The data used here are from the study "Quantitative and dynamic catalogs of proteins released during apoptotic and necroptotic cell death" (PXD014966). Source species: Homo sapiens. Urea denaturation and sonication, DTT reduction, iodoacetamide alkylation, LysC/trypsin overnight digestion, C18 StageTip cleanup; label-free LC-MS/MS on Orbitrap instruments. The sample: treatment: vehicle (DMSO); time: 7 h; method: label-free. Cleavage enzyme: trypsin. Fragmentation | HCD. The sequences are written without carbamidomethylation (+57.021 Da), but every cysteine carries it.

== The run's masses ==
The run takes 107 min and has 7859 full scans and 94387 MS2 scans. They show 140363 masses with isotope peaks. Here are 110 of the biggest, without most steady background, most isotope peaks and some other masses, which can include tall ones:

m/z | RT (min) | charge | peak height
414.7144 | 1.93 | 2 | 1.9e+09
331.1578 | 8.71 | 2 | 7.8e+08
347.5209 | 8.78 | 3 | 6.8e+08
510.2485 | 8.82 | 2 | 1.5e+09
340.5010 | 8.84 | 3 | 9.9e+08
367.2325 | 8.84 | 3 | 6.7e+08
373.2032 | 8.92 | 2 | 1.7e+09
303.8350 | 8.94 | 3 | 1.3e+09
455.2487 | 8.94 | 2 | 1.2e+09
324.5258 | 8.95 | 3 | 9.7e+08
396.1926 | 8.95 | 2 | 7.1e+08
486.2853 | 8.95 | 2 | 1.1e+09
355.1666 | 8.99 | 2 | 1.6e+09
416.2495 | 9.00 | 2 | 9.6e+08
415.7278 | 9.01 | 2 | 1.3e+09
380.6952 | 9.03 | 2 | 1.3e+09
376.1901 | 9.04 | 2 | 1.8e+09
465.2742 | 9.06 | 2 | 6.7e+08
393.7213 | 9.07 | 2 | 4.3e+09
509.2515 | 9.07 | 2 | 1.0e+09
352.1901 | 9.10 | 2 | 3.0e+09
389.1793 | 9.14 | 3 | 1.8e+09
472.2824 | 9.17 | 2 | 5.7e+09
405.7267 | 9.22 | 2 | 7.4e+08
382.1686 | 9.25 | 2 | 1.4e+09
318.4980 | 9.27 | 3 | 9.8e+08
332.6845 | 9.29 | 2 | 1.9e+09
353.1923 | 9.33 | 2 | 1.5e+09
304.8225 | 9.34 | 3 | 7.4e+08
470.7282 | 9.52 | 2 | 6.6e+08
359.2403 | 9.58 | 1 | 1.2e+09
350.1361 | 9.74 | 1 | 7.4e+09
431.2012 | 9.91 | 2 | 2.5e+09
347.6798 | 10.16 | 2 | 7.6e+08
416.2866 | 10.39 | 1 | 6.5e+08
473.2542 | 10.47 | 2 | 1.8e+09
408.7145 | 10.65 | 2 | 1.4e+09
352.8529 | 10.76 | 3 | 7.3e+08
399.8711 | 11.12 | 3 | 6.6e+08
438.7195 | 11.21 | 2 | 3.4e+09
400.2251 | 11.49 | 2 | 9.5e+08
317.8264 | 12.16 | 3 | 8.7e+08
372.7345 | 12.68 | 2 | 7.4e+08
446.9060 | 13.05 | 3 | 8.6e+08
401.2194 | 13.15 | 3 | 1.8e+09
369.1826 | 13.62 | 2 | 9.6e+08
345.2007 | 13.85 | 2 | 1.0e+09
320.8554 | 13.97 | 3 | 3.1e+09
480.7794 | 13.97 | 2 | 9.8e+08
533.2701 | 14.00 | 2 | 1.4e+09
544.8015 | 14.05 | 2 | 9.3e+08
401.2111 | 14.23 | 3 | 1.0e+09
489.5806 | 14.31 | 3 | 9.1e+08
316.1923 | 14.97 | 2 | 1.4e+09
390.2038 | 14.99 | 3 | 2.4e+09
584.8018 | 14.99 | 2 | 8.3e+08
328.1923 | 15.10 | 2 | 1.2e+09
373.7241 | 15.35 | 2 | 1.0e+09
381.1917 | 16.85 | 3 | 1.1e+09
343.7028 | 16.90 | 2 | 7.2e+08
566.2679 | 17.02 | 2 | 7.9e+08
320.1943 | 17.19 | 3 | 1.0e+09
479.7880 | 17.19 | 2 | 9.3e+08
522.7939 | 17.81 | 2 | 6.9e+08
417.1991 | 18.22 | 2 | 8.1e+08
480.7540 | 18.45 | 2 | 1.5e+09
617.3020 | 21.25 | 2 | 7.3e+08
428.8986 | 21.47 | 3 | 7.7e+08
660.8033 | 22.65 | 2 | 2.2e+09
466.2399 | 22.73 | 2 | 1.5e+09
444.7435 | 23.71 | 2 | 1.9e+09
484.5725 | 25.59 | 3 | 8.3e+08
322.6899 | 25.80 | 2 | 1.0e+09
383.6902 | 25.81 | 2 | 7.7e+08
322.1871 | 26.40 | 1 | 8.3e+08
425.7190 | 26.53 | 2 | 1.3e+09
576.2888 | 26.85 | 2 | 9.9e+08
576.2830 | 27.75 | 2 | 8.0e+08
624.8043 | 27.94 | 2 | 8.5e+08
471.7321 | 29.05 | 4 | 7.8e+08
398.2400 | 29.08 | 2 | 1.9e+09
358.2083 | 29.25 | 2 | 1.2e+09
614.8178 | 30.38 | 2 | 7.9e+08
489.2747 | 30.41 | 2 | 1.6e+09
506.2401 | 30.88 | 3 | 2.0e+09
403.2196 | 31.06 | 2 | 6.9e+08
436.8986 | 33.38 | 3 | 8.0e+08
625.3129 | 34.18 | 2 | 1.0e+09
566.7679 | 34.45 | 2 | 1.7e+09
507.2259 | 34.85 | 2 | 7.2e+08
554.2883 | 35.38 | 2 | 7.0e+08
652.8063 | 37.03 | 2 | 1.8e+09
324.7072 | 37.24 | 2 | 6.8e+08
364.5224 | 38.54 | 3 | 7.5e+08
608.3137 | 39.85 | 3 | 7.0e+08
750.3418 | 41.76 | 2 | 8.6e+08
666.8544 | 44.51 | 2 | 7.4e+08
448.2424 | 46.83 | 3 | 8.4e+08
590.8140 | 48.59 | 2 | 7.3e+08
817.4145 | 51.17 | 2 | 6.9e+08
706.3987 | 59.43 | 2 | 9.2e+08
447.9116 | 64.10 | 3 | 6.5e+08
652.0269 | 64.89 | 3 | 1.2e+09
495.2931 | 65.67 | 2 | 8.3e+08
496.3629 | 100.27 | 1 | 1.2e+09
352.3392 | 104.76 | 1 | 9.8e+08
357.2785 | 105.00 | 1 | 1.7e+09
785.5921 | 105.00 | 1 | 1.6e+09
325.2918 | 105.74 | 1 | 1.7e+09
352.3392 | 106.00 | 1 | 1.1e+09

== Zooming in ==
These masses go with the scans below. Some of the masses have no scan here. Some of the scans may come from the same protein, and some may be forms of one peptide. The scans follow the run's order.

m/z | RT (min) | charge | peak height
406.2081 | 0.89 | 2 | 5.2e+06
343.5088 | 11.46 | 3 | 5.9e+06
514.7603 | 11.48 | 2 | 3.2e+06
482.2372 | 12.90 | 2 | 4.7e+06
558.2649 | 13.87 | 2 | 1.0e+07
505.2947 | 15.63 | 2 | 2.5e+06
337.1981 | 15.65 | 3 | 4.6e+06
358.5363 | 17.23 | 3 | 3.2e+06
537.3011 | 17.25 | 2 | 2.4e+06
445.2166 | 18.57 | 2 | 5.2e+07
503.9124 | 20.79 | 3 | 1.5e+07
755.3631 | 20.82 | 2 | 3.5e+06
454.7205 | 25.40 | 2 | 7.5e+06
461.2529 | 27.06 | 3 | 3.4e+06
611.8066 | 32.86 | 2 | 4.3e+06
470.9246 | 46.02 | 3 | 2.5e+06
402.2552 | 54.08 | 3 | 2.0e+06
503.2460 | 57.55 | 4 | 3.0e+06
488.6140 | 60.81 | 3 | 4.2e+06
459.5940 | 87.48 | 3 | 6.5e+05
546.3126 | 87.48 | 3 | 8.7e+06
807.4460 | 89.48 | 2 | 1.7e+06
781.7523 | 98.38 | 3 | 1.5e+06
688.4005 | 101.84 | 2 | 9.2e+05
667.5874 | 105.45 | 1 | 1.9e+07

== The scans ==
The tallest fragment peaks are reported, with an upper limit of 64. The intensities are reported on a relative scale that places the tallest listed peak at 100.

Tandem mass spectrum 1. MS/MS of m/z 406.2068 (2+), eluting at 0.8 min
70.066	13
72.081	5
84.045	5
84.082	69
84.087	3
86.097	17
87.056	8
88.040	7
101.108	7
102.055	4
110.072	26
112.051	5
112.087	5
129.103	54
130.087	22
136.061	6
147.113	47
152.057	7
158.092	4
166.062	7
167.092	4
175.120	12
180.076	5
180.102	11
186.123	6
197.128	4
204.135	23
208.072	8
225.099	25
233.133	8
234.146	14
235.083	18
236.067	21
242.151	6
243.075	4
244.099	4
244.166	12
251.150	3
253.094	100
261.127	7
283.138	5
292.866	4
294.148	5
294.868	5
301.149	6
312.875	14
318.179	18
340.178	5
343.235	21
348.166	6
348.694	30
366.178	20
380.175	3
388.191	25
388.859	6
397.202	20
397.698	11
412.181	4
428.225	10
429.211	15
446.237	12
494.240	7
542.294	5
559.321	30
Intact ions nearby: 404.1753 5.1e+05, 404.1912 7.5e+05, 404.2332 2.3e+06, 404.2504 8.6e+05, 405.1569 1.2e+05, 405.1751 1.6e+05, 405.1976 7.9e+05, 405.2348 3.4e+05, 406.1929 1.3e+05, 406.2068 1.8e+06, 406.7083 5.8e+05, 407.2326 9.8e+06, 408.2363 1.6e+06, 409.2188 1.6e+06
Shortlist:
1) DHIQNGK, probability 99%
Source protein: Nucleolar RNA helicase 2 (DDX21, Q9NR30)
Peak labels:
* 253.094 = b2
* 84.082 = K-NH3 immonium
* 129.103 = y1-H2O
* 147.113 = y1
* 348.694 = y6^2
* 559.321 = y5
* 110.072 = H immonium
* 225.099 = a2
* 204.135 = y2
* 130.087 = y1-NH3
* 366.178 = b3
* 397.202 = parent-H2O^2
* 235.083 = b2-H2O
* 318.179 = y3
* 86.097 = L/I immonium
* 429.211 = y4-NH3
* 446.237 = y4
* 397.698 = parent-NH3^2
* 428.225 = y4-H2O
* 87.056 = N immonium
* 101.108 = K immonium
* 88.040 = a1
* 494.240 = b4
* 242.151 = int(IQ)
* 348.166 = b3-H2O
* 186.123 = y2-H2O
* 301.149 = y3-NH3
* 340.178 = y6-NH3^2
* 542.294 = y5-NH3
* 84.045 = Q-NH3 immonium
* 251.150 = int(HI)

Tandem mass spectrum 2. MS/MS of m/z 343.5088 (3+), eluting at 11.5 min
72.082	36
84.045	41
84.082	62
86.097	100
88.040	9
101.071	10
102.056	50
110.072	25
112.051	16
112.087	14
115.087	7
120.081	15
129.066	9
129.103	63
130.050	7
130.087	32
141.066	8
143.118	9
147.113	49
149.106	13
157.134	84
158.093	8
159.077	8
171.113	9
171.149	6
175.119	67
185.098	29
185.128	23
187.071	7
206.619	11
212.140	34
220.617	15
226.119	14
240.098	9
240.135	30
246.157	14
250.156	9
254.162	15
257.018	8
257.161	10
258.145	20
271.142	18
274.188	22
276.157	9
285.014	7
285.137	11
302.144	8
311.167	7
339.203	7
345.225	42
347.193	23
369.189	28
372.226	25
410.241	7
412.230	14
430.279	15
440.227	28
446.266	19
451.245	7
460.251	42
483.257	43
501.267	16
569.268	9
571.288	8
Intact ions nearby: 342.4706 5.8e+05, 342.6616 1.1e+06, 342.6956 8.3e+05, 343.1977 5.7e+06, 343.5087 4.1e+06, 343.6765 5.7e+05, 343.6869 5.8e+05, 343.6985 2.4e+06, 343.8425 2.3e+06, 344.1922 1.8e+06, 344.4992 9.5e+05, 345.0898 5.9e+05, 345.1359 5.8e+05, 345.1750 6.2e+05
Shortlist:
1) PRDAEDAVR, probability 99%
Source protein: Serine/arginine-rich splicing factor 7 (SRSF7, Q16629)
Peak labels:
* 175.119 = y1
* 102.056 = E immonium
* 460.251 = y4
* 345.225 = y3
* 84.045 = E-H2O immonium
* 72.082 = V immonium
* 185.098 = b3^2
* 440.227 = b4
* 369.189 = b3
* 274.188 = y2
* 220.617 = b4^2
* 254.162 = b2
* 412.230 = a4
* 112.087 = R-NH3 immonium
* 285.137 = b5^2
* 257.161 = y2-NH3
* 88.040 = D immonium
* 569.268 = b5
* 158.093 = y1-NH3
* 571.288 = y5-H2O

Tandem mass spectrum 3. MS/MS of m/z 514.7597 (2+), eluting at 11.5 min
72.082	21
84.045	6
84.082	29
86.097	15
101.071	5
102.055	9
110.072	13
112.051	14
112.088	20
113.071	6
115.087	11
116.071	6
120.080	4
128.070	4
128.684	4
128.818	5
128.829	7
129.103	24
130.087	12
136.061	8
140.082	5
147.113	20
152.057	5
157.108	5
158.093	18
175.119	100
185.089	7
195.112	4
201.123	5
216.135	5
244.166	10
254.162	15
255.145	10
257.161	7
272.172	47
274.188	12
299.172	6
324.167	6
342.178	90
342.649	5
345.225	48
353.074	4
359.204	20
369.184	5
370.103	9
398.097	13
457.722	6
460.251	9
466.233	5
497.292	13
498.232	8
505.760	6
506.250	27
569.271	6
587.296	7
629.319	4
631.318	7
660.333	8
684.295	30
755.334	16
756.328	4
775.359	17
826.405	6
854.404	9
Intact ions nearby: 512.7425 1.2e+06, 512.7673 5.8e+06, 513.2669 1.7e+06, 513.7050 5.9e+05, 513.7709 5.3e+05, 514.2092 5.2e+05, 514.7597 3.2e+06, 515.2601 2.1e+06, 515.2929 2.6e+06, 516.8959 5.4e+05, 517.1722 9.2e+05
Same neutral mass as scan 2, at another charge and at about the same time. Shared peaks include that scan's b2, b3, b5, y1, y2, y3 and y4.
Shortlist:
1) PRDAEDAVR, probability 99%
Source protein: Serine/arginine-rich splicing factor 7 (SRSF7, Q16629)
Peak labels:
* 175.119 = y1
* 345.225 = y3
* 684.295 = b6
* 506.250 = parent-NH3^2
* 72.082 = V immonium
* 112.088 = R-NH3 immonium
* 158.093 = y1-NH3
* 775.359 = y7
* 755.334 = b7
* 254.162 = b2
* 274.188 = y2
* 102.055 = E immonium
* 854.404 = b8
* 460.251 = y4
* 660.333 = y6
* 257.161 = y2-NH3
* 505.760 = parent-H2O^2
* 457.722 = y8-NH3^2
* 569.271 = b5
* 826.405 = a8
* 84.045 = E-H2O immonium
* 369.184 = b3
* 466.233 = y8^2
* 342.649 = b6^2
* 157.108 = y1-H2O

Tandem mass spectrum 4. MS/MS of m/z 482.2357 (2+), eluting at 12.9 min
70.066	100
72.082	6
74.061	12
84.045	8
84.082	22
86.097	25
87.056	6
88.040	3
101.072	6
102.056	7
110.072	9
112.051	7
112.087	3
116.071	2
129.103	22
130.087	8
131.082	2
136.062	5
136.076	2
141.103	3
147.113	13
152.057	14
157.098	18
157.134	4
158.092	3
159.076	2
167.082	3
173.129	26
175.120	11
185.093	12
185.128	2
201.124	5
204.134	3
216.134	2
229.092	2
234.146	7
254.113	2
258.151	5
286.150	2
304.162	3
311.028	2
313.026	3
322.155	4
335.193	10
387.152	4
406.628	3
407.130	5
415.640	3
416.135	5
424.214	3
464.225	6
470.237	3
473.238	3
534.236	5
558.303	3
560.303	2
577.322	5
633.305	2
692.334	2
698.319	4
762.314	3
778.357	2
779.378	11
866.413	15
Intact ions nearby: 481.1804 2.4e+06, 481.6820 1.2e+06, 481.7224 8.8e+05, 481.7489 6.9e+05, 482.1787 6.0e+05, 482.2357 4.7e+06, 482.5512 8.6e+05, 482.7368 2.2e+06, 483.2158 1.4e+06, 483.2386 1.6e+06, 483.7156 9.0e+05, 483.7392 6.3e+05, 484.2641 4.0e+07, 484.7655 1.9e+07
Shortlist:
1) PSSDLETSK, probability 99%
Source protein: Protein FAM114A2 (FAM114A2, Q9NRY5)
Peak labels:
* 70.066 = P immonium
* 86.097 = L/I immonium
* 84.082 = K-NH3 immonium
* 129.103 = y1-H2O
* 157.098 = a2
* 866.413 = y8
* 147.113 = y1
* 185.093 = b2
* 74.061 = T immonium
* 779.378 = y7
* 335.193 = y3
* 84.045 = E-H2O immonium
* 130.087 = y1-NH3
* 102.056 = E immonium
* 234.146 = y2
* 577.322 = y5
* 387.152 = b4
* 167.082 = b2-H2O
* 88.040 = D immonium
* 216.134 = y2-H2O
* 254.113 = b3-H2O

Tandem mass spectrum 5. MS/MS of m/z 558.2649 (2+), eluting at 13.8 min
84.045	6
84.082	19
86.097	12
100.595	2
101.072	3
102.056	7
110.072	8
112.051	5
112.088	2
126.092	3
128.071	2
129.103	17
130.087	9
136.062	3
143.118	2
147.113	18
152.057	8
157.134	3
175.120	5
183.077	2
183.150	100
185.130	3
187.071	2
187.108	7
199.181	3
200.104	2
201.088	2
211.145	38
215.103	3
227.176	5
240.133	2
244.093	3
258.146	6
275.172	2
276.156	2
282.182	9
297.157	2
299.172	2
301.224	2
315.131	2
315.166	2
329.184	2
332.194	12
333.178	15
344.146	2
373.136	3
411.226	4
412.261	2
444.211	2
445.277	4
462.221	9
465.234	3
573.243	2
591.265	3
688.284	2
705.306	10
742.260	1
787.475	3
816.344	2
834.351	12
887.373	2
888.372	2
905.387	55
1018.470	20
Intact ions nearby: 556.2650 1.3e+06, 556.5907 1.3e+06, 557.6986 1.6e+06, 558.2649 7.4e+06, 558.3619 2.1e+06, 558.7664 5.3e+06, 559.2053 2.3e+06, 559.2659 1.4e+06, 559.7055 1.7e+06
Shortlist:
1) PLAENEEGEK, probability 99%
Source protein: Protein FAM114A2 (FAM114A2, Q9NRY5)
Peak labels:
* 183.150 = a2
* 905.387 = y8
* 211.145 = b2
* 1018.470 = y9
* 84.082 = K-NH3 immonium
* 147.113 = y1
* 129.103 = y1-H2O
* 333.178 = y3
* 86.097 = L/I immonium
* 834.351 = y7
* 705.306 = y6
* 462.221 = y4
* 282.182 = b3
* 130.087 = y1-NH3
* 102.056 = E immonium
* 258.146 = y2-H2O
* 84.045 = E-H2O immonium
* 411.226 = b4
* 591.265 = y5
* 244.093 = int(EN)
* 157.134 = int(LA-CO)
* 373.136 = int(ENE)
* 185.130 = int(LA)
* 816.344 = y7-H2O
* 276.156 = y2
* 187.071 = int(EG)
* 315.166 = y3-H2O
* 888.372 = y8-H2O M+1
* 688.284 = y6-NH3
* 201.088 = int(AE)
* 887.373 = y8-H2O
* 315.131 = int(AEN)
* 444.211 = y4-H2O
* 183.077 = int(AE-H2O)

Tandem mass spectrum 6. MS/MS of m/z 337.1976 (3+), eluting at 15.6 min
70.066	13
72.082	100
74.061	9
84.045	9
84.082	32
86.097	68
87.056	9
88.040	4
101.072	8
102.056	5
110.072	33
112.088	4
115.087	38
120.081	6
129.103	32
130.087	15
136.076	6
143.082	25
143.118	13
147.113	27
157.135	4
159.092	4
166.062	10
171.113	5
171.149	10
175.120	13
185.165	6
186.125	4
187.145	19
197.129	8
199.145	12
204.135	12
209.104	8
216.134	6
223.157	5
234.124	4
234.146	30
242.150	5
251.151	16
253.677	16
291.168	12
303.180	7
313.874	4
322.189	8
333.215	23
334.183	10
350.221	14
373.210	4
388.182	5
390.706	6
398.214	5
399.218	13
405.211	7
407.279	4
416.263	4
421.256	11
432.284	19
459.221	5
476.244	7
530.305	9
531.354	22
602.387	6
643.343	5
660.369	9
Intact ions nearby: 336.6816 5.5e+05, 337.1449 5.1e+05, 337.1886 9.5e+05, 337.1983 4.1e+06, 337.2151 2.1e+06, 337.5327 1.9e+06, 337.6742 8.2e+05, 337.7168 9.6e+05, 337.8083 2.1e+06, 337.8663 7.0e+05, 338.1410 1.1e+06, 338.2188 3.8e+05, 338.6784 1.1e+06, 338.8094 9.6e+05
Shortlist:
1) VIHAIANSGK, probability 99%
Source protein: Poly(A)-specific ribonuclease PARN (PARN, O95453)
Peak labels:
* 72.082 = V immonium
* 86.097 = L/I immonium
* 110.072 = H immonium
* 129.103 = y1-H2O
* 84.082 = K-NH3 immonium
* 147.113 = y1
* 251.151 = int(IH)
* 130.087 = y1-NH3
* 350.221 = b3
* 399.218 = y8^2
* 291.168 = y3
* 204.135 = y2
* 421.256 = b4
* 660.369 = y7
* 87.056 = N immonium
* 74.061 = y1^2
* 322.189 = int(IHA)
* 209.104 = int(HA)
* 476.244 = y5
* 405.211 = y4
* 390.706 = y8-NH3^2
* 185.165 = a2
* 388.182 = y4-NH3
* 459.221 = y5-NH3
* 643.343 = y7-NH3
* 223.157 = int(IH-CO)
* 186.125 = y2-H2O

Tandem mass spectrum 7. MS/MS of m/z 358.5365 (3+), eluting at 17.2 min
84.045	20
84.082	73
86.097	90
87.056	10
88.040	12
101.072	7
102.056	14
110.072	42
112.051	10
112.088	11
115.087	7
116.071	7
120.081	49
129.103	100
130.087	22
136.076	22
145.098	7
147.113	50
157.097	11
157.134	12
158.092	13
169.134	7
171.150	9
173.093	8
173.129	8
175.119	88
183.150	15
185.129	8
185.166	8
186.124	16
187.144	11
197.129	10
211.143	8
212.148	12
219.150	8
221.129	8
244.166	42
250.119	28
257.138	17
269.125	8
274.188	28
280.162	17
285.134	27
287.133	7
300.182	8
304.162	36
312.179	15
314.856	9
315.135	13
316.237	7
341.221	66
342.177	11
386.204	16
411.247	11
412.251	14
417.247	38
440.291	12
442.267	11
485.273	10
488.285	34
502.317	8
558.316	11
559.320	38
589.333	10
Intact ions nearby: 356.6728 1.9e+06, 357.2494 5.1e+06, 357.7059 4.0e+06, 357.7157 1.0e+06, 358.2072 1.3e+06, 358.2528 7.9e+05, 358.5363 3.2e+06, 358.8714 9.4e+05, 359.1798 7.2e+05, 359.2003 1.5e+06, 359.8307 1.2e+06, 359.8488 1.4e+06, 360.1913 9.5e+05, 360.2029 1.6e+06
Shortlist:
1) KQEVTAIER, probability 99%
Source protein: Protein FAM114A2 (FAM114A2, Q9NRY5)
Peak labels:
* 86.097 = L/I immonium
* 175.119 = y1
* 84.082 = K-NH3 immonium
* 417.247 = y3
* 304.162 = y2
* 488.285 = y4
* 84.045 = E-H2O immonium
* 386.204 = b3
* 102.056 = E immonium
* 158.092 = y1-NH3
* 112.088 = R-NH3 immonium
* 485.273 = b4
* 589.333 = y5
* 101.072 = Q immonium
* 287.133 = y2-NH3

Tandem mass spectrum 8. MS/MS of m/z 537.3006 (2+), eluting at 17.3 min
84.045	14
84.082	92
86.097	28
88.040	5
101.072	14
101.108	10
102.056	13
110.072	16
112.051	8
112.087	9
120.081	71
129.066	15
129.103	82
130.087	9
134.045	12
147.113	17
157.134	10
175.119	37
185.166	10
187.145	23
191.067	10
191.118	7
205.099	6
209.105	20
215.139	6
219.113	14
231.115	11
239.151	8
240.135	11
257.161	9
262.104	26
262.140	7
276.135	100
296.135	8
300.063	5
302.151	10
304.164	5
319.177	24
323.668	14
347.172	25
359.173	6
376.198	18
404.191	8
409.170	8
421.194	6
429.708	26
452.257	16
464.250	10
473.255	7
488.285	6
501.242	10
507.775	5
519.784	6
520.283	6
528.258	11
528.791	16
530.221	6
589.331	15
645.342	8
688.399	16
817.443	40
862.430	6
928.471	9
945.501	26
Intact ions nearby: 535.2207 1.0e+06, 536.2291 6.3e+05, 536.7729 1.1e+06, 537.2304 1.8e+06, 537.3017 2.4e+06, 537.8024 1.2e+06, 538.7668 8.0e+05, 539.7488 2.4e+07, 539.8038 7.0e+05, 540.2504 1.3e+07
Same neutral mass as scan 7, in a different charge state and at about the same time. Shared peaks include that scan's y1, y2, y4 and y5.
Shortlist:
1) KQEVTAIER, probability 99%
Source protein: Protein FAM114A2 (FAM114A2, Q9NRY5)
Peak labels:
* 84.082 = K-NH3 immonium
* 817.443 = y7
* 175.119 = y1
* 86.097 = L/I immonium
* 945.501 = y8
* 528.791 = parent-NH3^2
* 688.399 = y6
* 589.331 = y5
* 101.072 = Q immonium
* 84.045 = E-H2O immonium
* 102.056 = E immonium
* 240.135 = b2-NH3
* 464.250 = y8-H2O^2
* 101.108 = a1
* 928.471 = y8-NH3
* 112.087 = R-NH3 immonium
* 257.161 = b2
* 239.151 = b2-H2O
* 473.255 = y8^2
* 488.285 = y4
* 304.164 = y2

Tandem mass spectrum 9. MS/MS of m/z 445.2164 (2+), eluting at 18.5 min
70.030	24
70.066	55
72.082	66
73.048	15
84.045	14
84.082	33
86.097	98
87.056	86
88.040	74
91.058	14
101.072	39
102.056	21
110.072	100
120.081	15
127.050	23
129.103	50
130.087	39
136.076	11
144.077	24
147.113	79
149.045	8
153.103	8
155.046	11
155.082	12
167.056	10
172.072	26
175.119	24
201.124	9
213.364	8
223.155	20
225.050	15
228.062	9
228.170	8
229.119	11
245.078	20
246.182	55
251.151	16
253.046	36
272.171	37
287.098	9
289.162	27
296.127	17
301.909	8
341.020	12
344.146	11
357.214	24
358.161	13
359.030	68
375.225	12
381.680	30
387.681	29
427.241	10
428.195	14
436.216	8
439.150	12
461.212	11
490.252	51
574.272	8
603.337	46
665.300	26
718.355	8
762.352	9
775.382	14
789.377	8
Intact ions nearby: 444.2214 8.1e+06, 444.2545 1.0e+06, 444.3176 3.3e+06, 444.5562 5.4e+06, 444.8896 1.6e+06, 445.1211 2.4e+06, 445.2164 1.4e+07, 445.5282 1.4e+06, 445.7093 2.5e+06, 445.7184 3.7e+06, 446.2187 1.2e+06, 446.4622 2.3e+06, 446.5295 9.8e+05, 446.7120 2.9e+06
Shortlist:
1) NGDLDEVK, probability 99%
Source protein: Myotrophin (MTPN, P58546)
Peak labels:
* 86.097 = L/I immonium
* 87.056 = a1
* 147.113 = y1
* 88.040 = D immonium
* 72.082 = V immonium
* 246.182 = y2
* 490.252 = y4
* 129.103 = y1-H2O
* 603.337 = y5
* 130.087 = y1-NH3
* 84.082 = K-NH3 immonium
* 172.072 = b2
* 357.214 = y3-H2O
* 144.077 = a2
* 102.056 = E immonium
* 775.382 = y7
* 84.045 = E-H2O immonium
* 358.161 = int(LDE)
* 375.225 = y3
* 344.146 = int(DLD)
* 155.046 = b2-NH3
* 287.098 = b3
* 436.216 = parent-H2O^2
* 228.170 = y2-H2O

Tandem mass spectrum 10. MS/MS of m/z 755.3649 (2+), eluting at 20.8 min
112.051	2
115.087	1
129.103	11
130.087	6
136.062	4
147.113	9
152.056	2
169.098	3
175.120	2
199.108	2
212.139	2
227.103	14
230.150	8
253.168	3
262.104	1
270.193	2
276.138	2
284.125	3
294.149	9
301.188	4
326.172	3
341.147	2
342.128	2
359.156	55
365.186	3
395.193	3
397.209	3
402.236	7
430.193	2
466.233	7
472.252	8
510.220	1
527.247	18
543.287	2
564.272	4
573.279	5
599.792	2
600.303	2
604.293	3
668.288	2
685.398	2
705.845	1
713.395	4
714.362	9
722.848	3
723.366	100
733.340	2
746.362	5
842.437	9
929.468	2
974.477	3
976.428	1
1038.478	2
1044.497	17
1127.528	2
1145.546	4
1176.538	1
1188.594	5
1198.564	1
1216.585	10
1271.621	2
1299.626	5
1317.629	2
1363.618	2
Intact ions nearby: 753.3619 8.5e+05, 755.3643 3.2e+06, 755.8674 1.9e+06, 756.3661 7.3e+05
Shortlist:
1) LRSDAGLESDTAM(+15.99)K, probability 99%
Source protein: Nucleolar RNA helicase 2 (DDX21, Q9NR30)
Peak labels:
* 723.366 = parent-CH4SO^2
* 1044.497 = b10
* 129.103 = y1-H2O
* 1216.585 = b12
* 294.149 = y2
* 147.113 = y1
* 842.437 = b8
* 472.252 = b4
* 230.150 = y2-CH4SO
* 466.233 = y4
* 402.236 = y4-CH4SO
* 130.087 = y1-NH3
* 573.279 = b11^2
* 746.362 = parent-H2O^2
* 1188.594 = a12
* 1299.626 = b13-CH4SO
* 564.272 = b11-H2O^2
* 713.395 = b7
* 1145.546 = b11
* 301.188 = y3-CH4SO
* 604.293 = y6-CH4SO
* 253.168 = b2-NH3
* 365.186 = y3
* 974.477 = y10-CH4SO
* 929.468 = b9
* 1363.618 = b13
* 668.288 = y6
* 599.792 = b12-H2O^2
* 1038.478 = y10
* 733.340 = y7-CH4SO
* 276.138 = y2-H2O
* 270.193 = b2
* 685.398 = a7
* 1127.528 = b11-H2O
* 543.287 = b5
* 1176.538 = y12-CH4SO
* 1198.564 = b12-H2O

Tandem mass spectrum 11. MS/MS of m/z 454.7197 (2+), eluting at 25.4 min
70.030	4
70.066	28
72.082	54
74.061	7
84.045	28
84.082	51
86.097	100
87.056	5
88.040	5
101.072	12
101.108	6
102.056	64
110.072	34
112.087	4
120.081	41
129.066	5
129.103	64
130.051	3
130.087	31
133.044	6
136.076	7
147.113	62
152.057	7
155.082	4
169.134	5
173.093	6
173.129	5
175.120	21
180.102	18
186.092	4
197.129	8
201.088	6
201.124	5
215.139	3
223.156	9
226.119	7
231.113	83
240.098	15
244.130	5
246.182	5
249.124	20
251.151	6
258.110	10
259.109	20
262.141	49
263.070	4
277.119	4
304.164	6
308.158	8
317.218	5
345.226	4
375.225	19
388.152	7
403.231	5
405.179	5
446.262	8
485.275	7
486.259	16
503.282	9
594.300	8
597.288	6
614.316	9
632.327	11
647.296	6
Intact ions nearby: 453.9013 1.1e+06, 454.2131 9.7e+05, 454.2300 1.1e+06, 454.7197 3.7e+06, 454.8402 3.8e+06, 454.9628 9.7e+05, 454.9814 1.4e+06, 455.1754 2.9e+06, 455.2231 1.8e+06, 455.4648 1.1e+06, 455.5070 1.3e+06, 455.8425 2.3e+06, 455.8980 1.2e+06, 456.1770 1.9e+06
Shortlist:
1) EFEQIDK, probability 99%
Source protein: Tyrosine-protein phosphatase non-receptor type 1 (PTPN1, P18031)
Peak labels:
* 86.097 = L/I immonium
* 102.056 = a1
* 129.103 = y1-H2O
* 147.113 = y1
* 84.082 = K-NH3 immonium
* 262.141 = y2
* 120.081 = F immonium
* 130.087 = y1-NH3
* 84.045 = E-H2O immonium
* 259.109 = b2-H2O
* 249.124 = a2
* 375.225 = y3
* 486.259 = y4-NH3
* 240.098 = int(EQ-H2O)
* 101.072 = Q immonium
* 632.327 = y5
* 258.110 = int(EQ)
* 614.316 = y5-H2O
* 503.282 = y4
* 388.152 = b3-H2O
* 485.275 = y4-H2O
* 101.108 = K immonium
* 244.130 = y2-H2O
* 88.040 = D immonium
* 405.179 = int(FEQ)
* 277.119 = b2

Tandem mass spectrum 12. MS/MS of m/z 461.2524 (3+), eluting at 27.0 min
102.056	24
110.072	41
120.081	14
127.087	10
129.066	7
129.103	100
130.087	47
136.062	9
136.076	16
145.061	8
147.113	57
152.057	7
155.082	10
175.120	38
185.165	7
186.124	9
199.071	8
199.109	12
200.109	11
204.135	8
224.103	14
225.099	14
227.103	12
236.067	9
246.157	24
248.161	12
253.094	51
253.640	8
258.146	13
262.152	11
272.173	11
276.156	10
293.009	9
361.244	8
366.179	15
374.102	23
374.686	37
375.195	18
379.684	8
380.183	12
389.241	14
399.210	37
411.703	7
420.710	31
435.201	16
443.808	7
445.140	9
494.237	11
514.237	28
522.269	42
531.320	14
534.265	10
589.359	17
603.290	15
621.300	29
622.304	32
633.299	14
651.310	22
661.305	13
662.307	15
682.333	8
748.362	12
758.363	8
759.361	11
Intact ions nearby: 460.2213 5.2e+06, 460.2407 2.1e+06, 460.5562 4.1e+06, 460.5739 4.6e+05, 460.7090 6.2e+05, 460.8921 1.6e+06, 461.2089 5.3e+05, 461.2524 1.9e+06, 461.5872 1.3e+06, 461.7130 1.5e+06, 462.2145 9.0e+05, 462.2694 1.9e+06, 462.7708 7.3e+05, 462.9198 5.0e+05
Compared with scan 1, the neutral mass is about 570.34 Da heavier. Shared peaks include scan 1's b2, b3, b4 and y1.
Shortlist:
1) DHIQNGKLDLTK, probability 99%
Source protein: Nucleolar RNA helicase 2 (DDX21, Q9NR30)
Peak labels:
* 129.103 = y1-H2O
* 147.113 = y1
* 253.094 = b2
* 130.087 = y1-NH3
* 110.072 = H immonium
* 589.359 = y5
* 366.179 = b3
* 225.099 = a2
* 248.161 = y2
* 494.237 = b4
* 361.244 = y3
Likely interfering peptide: YRDVSPFDHSR, 3+, precursor 460.22. Ions: y1 175.120, y2 262.152, y3 399.210, b3 435.201, y4 514.237, b4 534.265, b5 621.300, y5 661.305, y6 758.363

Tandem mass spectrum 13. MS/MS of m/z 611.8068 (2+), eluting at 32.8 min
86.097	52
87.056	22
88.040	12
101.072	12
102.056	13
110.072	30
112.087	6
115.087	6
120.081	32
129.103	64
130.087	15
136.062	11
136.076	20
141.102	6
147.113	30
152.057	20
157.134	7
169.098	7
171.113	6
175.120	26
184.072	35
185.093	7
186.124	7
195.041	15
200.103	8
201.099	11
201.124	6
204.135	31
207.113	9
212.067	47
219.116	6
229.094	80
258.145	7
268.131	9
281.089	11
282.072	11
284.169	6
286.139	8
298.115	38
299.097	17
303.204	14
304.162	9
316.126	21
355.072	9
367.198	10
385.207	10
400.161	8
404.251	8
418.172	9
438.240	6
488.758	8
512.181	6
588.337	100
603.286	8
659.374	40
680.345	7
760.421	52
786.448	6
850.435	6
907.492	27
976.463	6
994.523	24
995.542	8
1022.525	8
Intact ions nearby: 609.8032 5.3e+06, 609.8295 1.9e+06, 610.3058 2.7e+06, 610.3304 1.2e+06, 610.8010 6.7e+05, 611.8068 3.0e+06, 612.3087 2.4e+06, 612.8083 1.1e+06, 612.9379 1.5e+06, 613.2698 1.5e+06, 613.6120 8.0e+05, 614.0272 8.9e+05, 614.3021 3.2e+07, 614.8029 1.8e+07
Shortlist:
1) NNSFTAPSTVGK, probability 99%
Source protein: Poly(A)-specific ribonuclease PARN (PARN, O95453)
Peak labels:
* 588.337 = y6
* 229.094 = b2
* 129.103 = y1-H2O
* 760.421 = y8
* 212.067 = b2-NH3
* 659.374 = y7
* 298.115 = b3-H2O
* 120.081 = F immonium
* 204.135 = y2
* 147.113 = y1
* 907.492 = y9
* 994.523 = y10
* 87.056 = a1
* 316.126 = b3
* 299.097 = b3-NH3
* 130.087 = y1-NH3
* 303.204 = y3
* 201.099 = a2
* 385.207 = int(PSTV)
* 268.131 = int(PST-H2O)
* 404.251 = y4
* 488.758 = y10-H2O^2
* 286.139 = int(PST)
* 169.098 = int(AP)
* 258.145 = int(TVG)
* 185.093 = int(PS)
* 186.124 = y2-H2O
* 201.124 = int(TV)
* 141.102 = int(AP-CO)

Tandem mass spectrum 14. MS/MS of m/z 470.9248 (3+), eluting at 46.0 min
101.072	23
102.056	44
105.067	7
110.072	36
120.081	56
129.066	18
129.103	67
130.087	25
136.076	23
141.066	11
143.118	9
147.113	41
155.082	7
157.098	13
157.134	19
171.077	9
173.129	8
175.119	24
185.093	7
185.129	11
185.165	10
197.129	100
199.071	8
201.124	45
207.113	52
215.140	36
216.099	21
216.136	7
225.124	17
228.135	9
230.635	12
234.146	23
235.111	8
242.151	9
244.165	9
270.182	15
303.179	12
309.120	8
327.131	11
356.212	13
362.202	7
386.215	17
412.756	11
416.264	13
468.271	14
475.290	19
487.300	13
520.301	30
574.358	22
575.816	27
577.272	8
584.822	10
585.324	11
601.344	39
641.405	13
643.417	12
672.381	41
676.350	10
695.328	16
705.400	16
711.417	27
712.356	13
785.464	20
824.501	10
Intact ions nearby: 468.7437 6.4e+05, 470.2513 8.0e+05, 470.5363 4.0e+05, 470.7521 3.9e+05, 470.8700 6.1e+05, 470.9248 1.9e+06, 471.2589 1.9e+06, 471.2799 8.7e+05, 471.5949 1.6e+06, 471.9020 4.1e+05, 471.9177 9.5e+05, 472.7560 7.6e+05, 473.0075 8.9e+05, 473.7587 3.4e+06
Shortlist:
1) ELESQLHVLQSK, probability 99%
Source protein: TRAF3-interacting JNK-activating modulator (TRAF3IP3, Q9Y228)
Peak labels:
* 129.103 = y1-H2O
* 102.056 = a1
* 147.113 = y1
* 110.072 = H immonium
* 215.140 = a2
* 520.301 = y9^2
* 575.816 = y10-H2O^2
* 711.417 = y6
* 130.087 = y1-NH3
* 101.072 = Q immonium
* 234.146 = y2
* 574.358 = y5
* 475.290 = y4
* 225.124 = b2-H2O
* 468.271 = y8-NH3^2
* 356.212 = y6^2
* 412.756 = y7^2
* 585.324 = y10^2 M+1
* 824.501 = y7
* 584.822 = y10^2
* 216.136 = y2-H2O
* 362.202 = y3

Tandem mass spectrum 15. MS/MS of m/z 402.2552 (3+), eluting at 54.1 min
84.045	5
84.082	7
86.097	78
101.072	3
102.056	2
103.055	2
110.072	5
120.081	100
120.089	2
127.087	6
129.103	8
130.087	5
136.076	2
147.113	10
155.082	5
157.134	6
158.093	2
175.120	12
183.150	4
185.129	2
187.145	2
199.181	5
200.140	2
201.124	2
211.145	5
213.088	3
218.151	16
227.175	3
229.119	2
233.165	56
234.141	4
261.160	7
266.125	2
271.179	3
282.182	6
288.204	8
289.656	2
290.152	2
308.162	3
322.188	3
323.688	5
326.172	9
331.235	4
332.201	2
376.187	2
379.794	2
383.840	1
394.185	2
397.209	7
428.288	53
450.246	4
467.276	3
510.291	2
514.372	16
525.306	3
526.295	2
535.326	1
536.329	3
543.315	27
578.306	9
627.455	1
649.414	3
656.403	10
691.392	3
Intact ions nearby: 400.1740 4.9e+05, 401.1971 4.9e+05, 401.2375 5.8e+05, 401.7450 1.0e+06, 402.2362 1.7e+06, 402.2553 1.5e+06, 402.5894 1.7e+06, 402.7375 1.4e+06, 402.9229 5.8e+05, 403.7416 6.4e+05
Shortlist:
1) AIHQQILLLR, probability 99%
Source protein: TBC1 domain family member 4 (TBC1D4, O60343)
Peak labels:
* 86.097 = L/I immonium
* 514.372 = y4
* 175.120 = y1
* 578.306 = b5
* 288.204 = y2
* 157.134 = a2
* 110.072 = H immonium
* 84.045 = Q-NH3 immonium
* 450.246 = b4
* 322.188 = b3
* 691.392 = b6
* 271.179 = y2-NH3
* 101.072 = Q immonium
* 158.093 = y1-NH3
* 394.185 = int(HQQ)
* 185.129 = b2
* 289.656 = b5^2
* 627.455 = y5

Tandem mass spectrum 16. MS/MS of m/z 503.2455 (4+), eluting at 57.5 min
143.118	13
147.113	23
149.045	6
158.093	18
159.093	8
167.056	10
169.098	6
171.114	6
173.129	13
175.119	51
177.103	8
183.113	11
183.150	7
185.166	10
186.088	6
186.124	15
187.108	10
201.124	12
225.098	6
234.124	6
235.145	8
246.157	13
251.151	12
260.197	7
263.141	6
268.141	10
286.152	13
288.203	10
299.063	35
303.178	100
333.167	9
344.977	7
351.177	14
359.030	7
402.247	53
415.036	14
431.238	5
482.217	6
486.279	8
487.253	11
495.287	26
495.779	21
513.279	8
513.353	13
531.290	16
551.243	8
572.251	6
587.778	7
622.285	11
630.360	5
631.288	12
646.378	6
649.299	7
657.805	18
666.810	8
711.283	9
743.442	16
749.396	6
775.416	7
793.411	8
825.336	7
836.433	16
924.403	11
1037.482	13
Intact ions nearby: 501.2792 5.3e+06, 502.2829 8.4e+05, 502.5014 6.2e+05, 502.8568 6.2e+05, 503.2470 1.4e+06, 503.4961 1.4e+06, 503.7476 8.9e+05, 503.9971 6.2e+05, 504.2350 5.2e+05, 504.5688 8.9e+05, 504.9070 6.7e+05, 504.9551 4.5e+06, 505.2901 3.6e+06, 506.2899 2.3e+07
Shortlist:
1) NVHMNDNVLHSAFEVGAR, probability 99%
Source protein: GDP-L-fucose synthase (GFUS, Q13630)
Peak labels:
* 303.178 = y3
* 402.247 = y4
* 175.119 = y1
* 657.805 = b12-H2O^2
* 158.093 = y1-NH3
* 836.433 = y8
* 531.290 = y5
* 186.124 = a2
* 351.177 = b3
* 286.152 = y3-NH3
* 246.157 = y2
* 1037.482 = b9
* 251.151 = int(LH)
* 631.288 = b11^2
* 622.285 = b11-H2O^2
* 924.403 = b8
* 487.253 = y9^2
* 711.283 = b6
* 333.167 = b3-H2O
* 513.279 = y5-H2O
* 666.810 = b12^2
* 587.778 = b10^2
* 825.336 = b7
* 482.217 = b4
* 749.396 = y7
* 225.098 = int(HS)

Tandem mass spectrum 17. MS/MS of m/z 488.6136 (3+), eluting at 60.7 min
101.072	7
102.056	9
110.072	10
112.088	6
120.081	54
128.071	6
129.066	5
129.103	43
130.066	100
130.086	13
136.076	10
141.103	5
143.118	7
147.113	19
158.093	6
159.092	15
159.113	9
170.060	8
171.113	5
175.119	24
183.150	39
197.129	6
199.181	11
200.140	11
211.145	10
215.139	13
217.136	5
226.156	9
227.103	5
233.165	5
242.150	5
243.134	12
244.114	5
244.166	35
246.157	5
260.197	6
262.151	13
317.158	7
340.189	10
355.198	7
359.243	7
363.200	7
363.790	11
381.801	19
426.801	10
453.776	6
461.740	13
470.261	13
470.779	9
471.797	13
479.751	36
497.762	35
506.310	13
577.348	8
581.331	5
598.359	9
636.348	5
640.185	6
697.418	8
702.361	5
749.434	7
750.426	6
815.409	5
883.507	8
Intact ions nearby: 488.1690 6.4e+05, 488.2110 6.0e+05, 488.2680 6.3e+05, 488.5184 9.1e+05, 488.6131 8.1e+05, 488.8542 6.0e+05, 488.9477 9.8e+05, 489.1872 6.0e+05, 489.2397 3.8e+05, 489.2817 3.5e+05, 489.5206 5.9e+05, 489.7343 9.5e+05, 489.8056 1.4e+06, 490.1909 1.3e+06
Shortlist:
1) PIEIQWVKPEPK, probability 99%
Source protein: Ribosome biogenesis protein BRX1 homolog (BRIX1, Q8TDN6)
Peak labels:
* 129.103 = y1-H2O
* 183.150 = a2
* 244.166 = y2
* 147.113 = y1
* 159.092 = W immonium
* 130.086 = y1-NH3
* 470.261 = y4
* 340.189 = b3
* 211.145 = b2
* 102.056 = E immonium
* 226.156 = y2-H2O
* 598.359 = y5
* 883.507 = y7
* 101.072 = Q immonium
* 355.198 = y3-H2O
* 581.331 = b5

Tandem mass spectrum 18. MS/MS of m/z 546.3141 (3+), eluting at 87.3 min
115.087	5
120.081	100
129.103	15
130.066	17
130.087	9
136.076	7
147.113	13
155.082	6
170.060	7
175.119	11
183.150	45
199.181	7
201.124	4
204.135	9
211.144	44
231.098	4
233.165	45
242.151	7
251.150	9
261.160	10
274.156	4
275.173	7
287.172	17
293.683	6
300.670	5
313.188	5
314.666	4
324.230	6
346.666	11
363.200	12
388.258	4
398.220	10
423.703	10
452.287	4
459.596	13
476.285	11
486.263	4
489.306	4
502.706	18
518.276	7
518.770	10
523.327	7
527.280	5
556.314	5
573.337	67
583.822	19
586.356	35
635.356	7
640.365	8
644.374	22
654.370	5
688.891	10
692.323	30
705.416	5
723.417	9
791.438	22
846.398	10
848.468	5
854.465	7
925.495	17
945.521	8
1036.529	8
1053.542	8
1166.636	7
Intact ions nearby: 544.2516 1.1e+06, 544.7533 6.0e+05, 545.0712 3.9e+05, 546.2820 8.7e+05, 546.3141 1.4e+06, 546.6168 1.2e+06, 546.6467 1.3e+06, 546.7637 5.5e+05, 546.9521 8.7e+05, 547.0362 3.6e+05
Shortlist:
1) LFPLIQAMHPTLAGK, probability 99%
Source protein: Polyadenylate-binding protein 1 (PABPC1, P11940) (or a close relative)
Peak labels:
* 120.081 = F immonium
* 233.165 = a2
* 183.150 = int(PL-CO)
* 211.144 = int(PL)
* 586.356 = y6
* 583.822 = y11^2
* 925.495 = y9
* 129.103 = y1-H2O
* 147.113 = y1
* 459.596 = y13^3
* 261.160 = b2
* 518.770 = y10-NH3^2
* 688.891 = y13^2
* 130.087 = y1-NH3
* 723.417 = y7
* 204.135 = y2
* 640.365 = y12^2
* 1053.542 = y10
* 1036.529 = y10-NH3
* 854.465 = y8
* 275.173 = y3
* 242.151 = int(IQ)
* 1166.636 = y11
* 518.276 = y10-H2O^2
* 523.327 = int(PLIQA)
* 324.230 = int(PLI)
* 293.683 = y6^2
* 527.280 = y10^2
* 654.370 = int(PLIQAM)
* 313.188 = int(IQA)
* 388.258 = y4
* 452.287 = int(PLIQ)
* 489.306 = y5

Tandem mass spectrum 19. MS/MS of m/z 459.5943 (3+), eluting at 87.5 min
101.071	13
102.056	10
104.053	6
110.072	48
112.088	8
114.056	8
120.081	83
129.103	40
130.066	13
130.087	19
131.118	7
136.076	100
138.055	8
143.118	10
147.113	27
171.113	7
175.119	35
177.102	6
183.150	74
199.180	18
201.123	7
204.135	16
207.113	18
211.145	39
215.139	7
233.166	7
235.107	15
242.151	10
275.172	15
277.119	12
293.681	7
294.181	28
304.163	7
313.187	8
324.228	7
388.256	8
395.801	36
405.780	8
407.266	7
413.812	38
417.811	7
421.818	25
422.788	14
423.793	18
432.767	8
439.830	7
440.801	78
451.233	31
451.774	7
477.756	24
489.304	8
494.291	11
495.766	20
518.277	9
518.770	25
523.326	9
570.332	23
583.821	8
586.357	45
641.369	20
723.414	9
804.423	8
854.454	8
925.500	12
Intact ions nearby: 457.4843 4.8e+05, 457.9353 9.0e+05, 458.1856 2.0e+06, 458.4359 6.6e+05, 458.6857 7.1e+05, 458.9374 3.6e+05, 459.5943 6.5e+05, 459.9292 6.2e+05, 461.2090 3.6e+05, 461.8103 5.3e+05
Against scan 18, this peptide measures about 260.16 Da lighter. The two peak together, so the shorter may have broken off the longer in the ion source. Recurring here: that scan's y4, y5, y6, y6^2, y7, y8, y9 and y11^2.
Shortlist:
1) PLIQAMHPTLAGK, probability 99%
Source protein: Polyadenylate-binding protein 1 (PABPC1, P11940) (or a close relative)
Peak labels:
* 183.150 = a2
* 110.072 = H immonium
* 586.357 = y6
* 129.103 = y1-H2O
* 211.145 = b2
* 147.113 = y1
* 518.770 = y10-NH3^2
* 130.087 = y1-NH3
* 204.135 = y2
* 275.172 = y3
* 101.071 = Q immonium
* 925.500 = y9
* 242.151 = int(LAG)
* 523.326 = b5
* 518.277 = y10-H2O^2
* 723.414 = y7
* 388.256 = y4
* 854.454 = y8
* 583.821 = y11^2
* 489.304 = y5
* 313.187 = int(IQA)
* 324.228 = b3
* 293.681 = y6^2
* 104.053 = M immonium

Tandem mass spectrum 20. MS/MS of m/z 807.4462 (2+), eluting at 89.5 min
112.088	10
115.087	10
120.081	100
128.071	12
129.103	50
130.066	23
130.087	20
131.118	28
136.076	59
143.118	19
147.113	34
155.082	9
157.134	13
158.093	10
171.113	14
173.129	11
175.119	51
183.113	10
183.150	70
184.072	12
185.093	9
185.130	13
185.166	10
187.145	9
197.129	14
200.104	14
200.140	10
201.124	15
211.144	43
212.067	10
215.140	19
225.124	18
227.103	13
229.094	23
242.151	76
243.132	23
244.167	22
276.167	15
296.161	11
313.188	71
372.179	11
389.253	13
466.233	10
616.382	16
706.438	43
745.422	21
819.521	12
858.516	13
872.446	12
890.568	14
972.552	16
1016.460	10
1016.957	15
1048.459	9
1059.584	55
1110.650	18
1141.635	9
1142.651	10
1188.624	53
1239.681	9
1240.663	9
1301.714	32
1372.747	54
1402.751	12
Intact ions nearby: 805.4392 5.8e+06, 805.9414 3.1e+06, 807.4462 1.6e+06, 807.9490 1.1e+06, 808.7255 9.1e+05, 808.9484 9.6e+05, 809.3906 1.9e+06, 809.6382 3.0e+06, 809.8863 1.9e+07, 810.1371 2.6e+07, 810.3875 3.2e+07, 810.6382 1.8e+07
Shortlist:
1) IQALESNLENLLTR, probability 99%
Source protein: TBC1 domain family member 4 (TBC1D4, O60343)
Peak labels:
* 242.151 = b2
* 313.188 = b3
* 1059.584 = y9
* 1372.747 = y12
* 1188.624 = y10
* 175.119 = y1
* 1301.714 = y11
* 745.422 = y6
* 225.124 = b2-NH3
* 972.552 = y8
* 616.382 = y5
* 276.167 = y2
* 389.253 = y3
* 296.161 = b3-NH3
* 158.093 = y1-NH3
* 112.088 = R-NH3 immonium

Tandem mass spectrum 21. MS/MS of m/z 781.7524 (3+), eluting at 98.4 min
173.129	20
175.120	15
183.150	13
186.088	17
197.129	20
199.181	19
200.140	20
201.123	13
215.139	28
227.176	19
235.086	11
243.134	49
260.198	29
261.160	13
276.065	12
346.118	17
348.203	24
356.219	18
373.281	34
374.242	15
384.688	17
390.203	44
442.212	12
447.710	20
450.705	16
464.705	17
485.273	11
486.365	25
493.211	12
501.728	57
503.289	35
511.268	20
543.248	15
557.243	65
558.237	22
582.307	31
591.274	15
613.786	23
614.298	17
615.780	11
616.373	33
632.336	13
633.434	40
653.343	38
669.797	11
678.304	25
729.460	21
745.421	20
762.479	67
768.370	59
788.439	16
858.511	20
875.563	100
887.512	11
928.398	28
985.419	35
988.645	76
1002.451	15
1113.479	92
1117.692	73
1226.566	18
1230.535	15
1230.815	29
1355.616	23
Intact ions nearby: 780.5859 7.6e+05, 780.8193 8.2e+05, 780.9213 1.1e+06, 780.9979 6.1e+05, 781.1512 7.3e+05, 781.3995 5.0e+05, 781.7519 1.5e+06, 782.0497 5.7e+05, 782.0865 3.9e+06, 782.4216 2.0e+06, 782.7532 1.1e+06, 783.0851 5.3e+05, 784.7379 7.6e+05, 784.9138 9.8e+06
Shortlist:
1) PLHYAADCGQLEILEFLLLK, probability 99%
Source protein: Myotrophin (MTPN, P58546)
Peak labels:
* 875.563 = y7
* 1113.479 = b10
* 988.645 = y8
* 1117.692 = y9
* 762.479 = y6
* 557.243 = b10^2
* 768.370 = b7
* 243.134 = int(LE)
* 390.203 = int(LEF)
* 633.434 = y5
* 653.343 = b6
* 985.419 = b9
* 503.289 = int(ILEF)
* 373.281 = y3
* 582.307 = b5
* 260.198 = y2
* 215.139 = int(LE-CO)
* 928.398 = b8
* 678.304 = b12^2
* 486.365 = y4
* 348.203 = b3
* 613.786 = b11^2
* 1355.616 = b12
* 511.268 = b4
* 199.181 = int(IL-CO)
* 227.176 = int(IL)
* 1226.566 = b11
* 356.219 = int(LEI)
* 464.705 = b8^2
* 384.688 = b7^2
* 346.118 = int(CGQ)
* 186.088 = int(GQ)
* 788.439 = y13^2
* 374.242 = int(FLL)
* 261.160 = int(FL)
* 183.150 = a2
* 276.065 = int(DC)
* 493.211 = b9^2
* 669.797 = b12-NH3^2

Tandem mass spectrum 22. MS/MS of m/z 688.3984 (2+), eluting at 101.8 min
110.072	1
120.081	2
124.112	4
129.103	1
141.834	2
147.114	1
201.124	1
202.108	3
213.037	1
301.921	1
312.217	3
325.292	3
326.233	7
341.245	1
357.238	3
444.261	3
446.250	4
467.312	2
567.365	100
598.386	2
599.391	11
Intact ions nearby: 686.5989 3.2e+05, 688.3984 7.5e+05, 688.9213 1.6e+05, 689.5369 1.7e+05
Shortlist: no confident match

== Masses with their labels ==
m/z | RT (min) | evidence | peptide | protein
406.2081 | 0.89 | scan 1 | DHIQNGK | DDX21
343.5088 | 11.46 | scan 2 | PRDAEDAVR | SRSF7
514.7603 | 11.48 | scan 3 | PRDAEDAVR | SRSF7
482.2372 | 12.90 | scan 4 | PSSDLETSK | FAM114A2
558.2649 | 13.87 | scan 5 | PLAENEEGEK | FAM114A2
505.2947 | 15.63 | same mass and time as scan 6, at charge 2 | VIHAIANSGK | PARN
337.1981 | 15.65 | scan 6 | VIHAIANSGK | PARN
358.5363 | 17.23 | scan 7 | KQEVTAIER | FAM114A2
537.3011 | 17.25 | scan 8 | KQEVTAIER | FAM114A2
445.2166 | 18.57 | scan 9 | NGDLDEVK | MTPN
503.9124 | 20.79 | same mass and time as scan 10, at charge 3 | LRSDAGLESDTAM(+15.99)K | DDX21
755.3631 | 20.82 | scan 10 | LRSDAGLESDTAM(+15.99)K | DDX21
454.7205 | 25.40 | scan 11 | EFEQIDK | PTPN1
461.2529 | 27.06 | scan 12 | DHIQNGKLDLTK | DDX21
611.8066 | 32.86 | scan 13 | NNSFTAPSTVGK | PARN
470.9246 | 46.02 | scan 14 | ELESQLHVLQSK | TRAF3IP3
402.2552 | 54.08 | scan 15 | AIHQQILLLR | TBC1D4
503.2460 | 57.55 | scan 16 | NVHMNDNVLHSAFEVGAR | GFUS
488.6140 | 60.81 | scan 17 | PIEIQWVKPEPK | BRIX1
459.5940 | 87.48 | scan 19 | PLIQAMHPTLAGK | PABPC1 (or a close relative)
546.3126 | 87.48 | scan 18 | LFPLIQAMHPTLAGK | PABPC1 (or a close relative)
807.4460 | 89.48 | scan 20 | IQALESNLENLLTR | TBC1D4
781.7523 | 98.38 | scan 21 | PLHYAADCGQLEILEFLLLK | MTPN
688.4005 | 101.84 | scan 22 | unlabelled | -
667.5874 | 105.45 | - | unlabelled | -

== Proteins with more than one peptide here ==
- Scans 1, 10 and 12: 3 peptides of Nucleolar RNA helicase 2 (DDX21, Q9NR30). These scans cover residues 5-18 and 321-332 of its 783 residues.
- Scans 4, 5, 7 and 8: 3 peptides of Protein FAM114A2 (FAM114A2, Q9NRY5). These scans cover residues 57-65, 347-356 and 405-413 of its 505 residues.
- Scans 6 and 13: 2 peptides of Poly(A)-specific ribonuclease PARN (PARN, O95453). These scans cover residues 273-282 and 555-566 of its 639 residues.
- Scans 9 and 21: 2 peptides of Myotrophin (MTPN, P58546). These scans cover residues 12-19 and 38-57 of its 118 residues.
- Scans 15 and 20: 2 peptides of TBC1 domain family member 4 (TBC1D4, O60343). These scans cover residues 846-855 and 1227-1240 of its 1298 residues.
- Scans 18 and 19: 2 peptides of Polyadenylate-binding protein 1 (PABPC1, P11940). These scans cover residues 566-580 of its 636 residues. Each could also come from a close relative.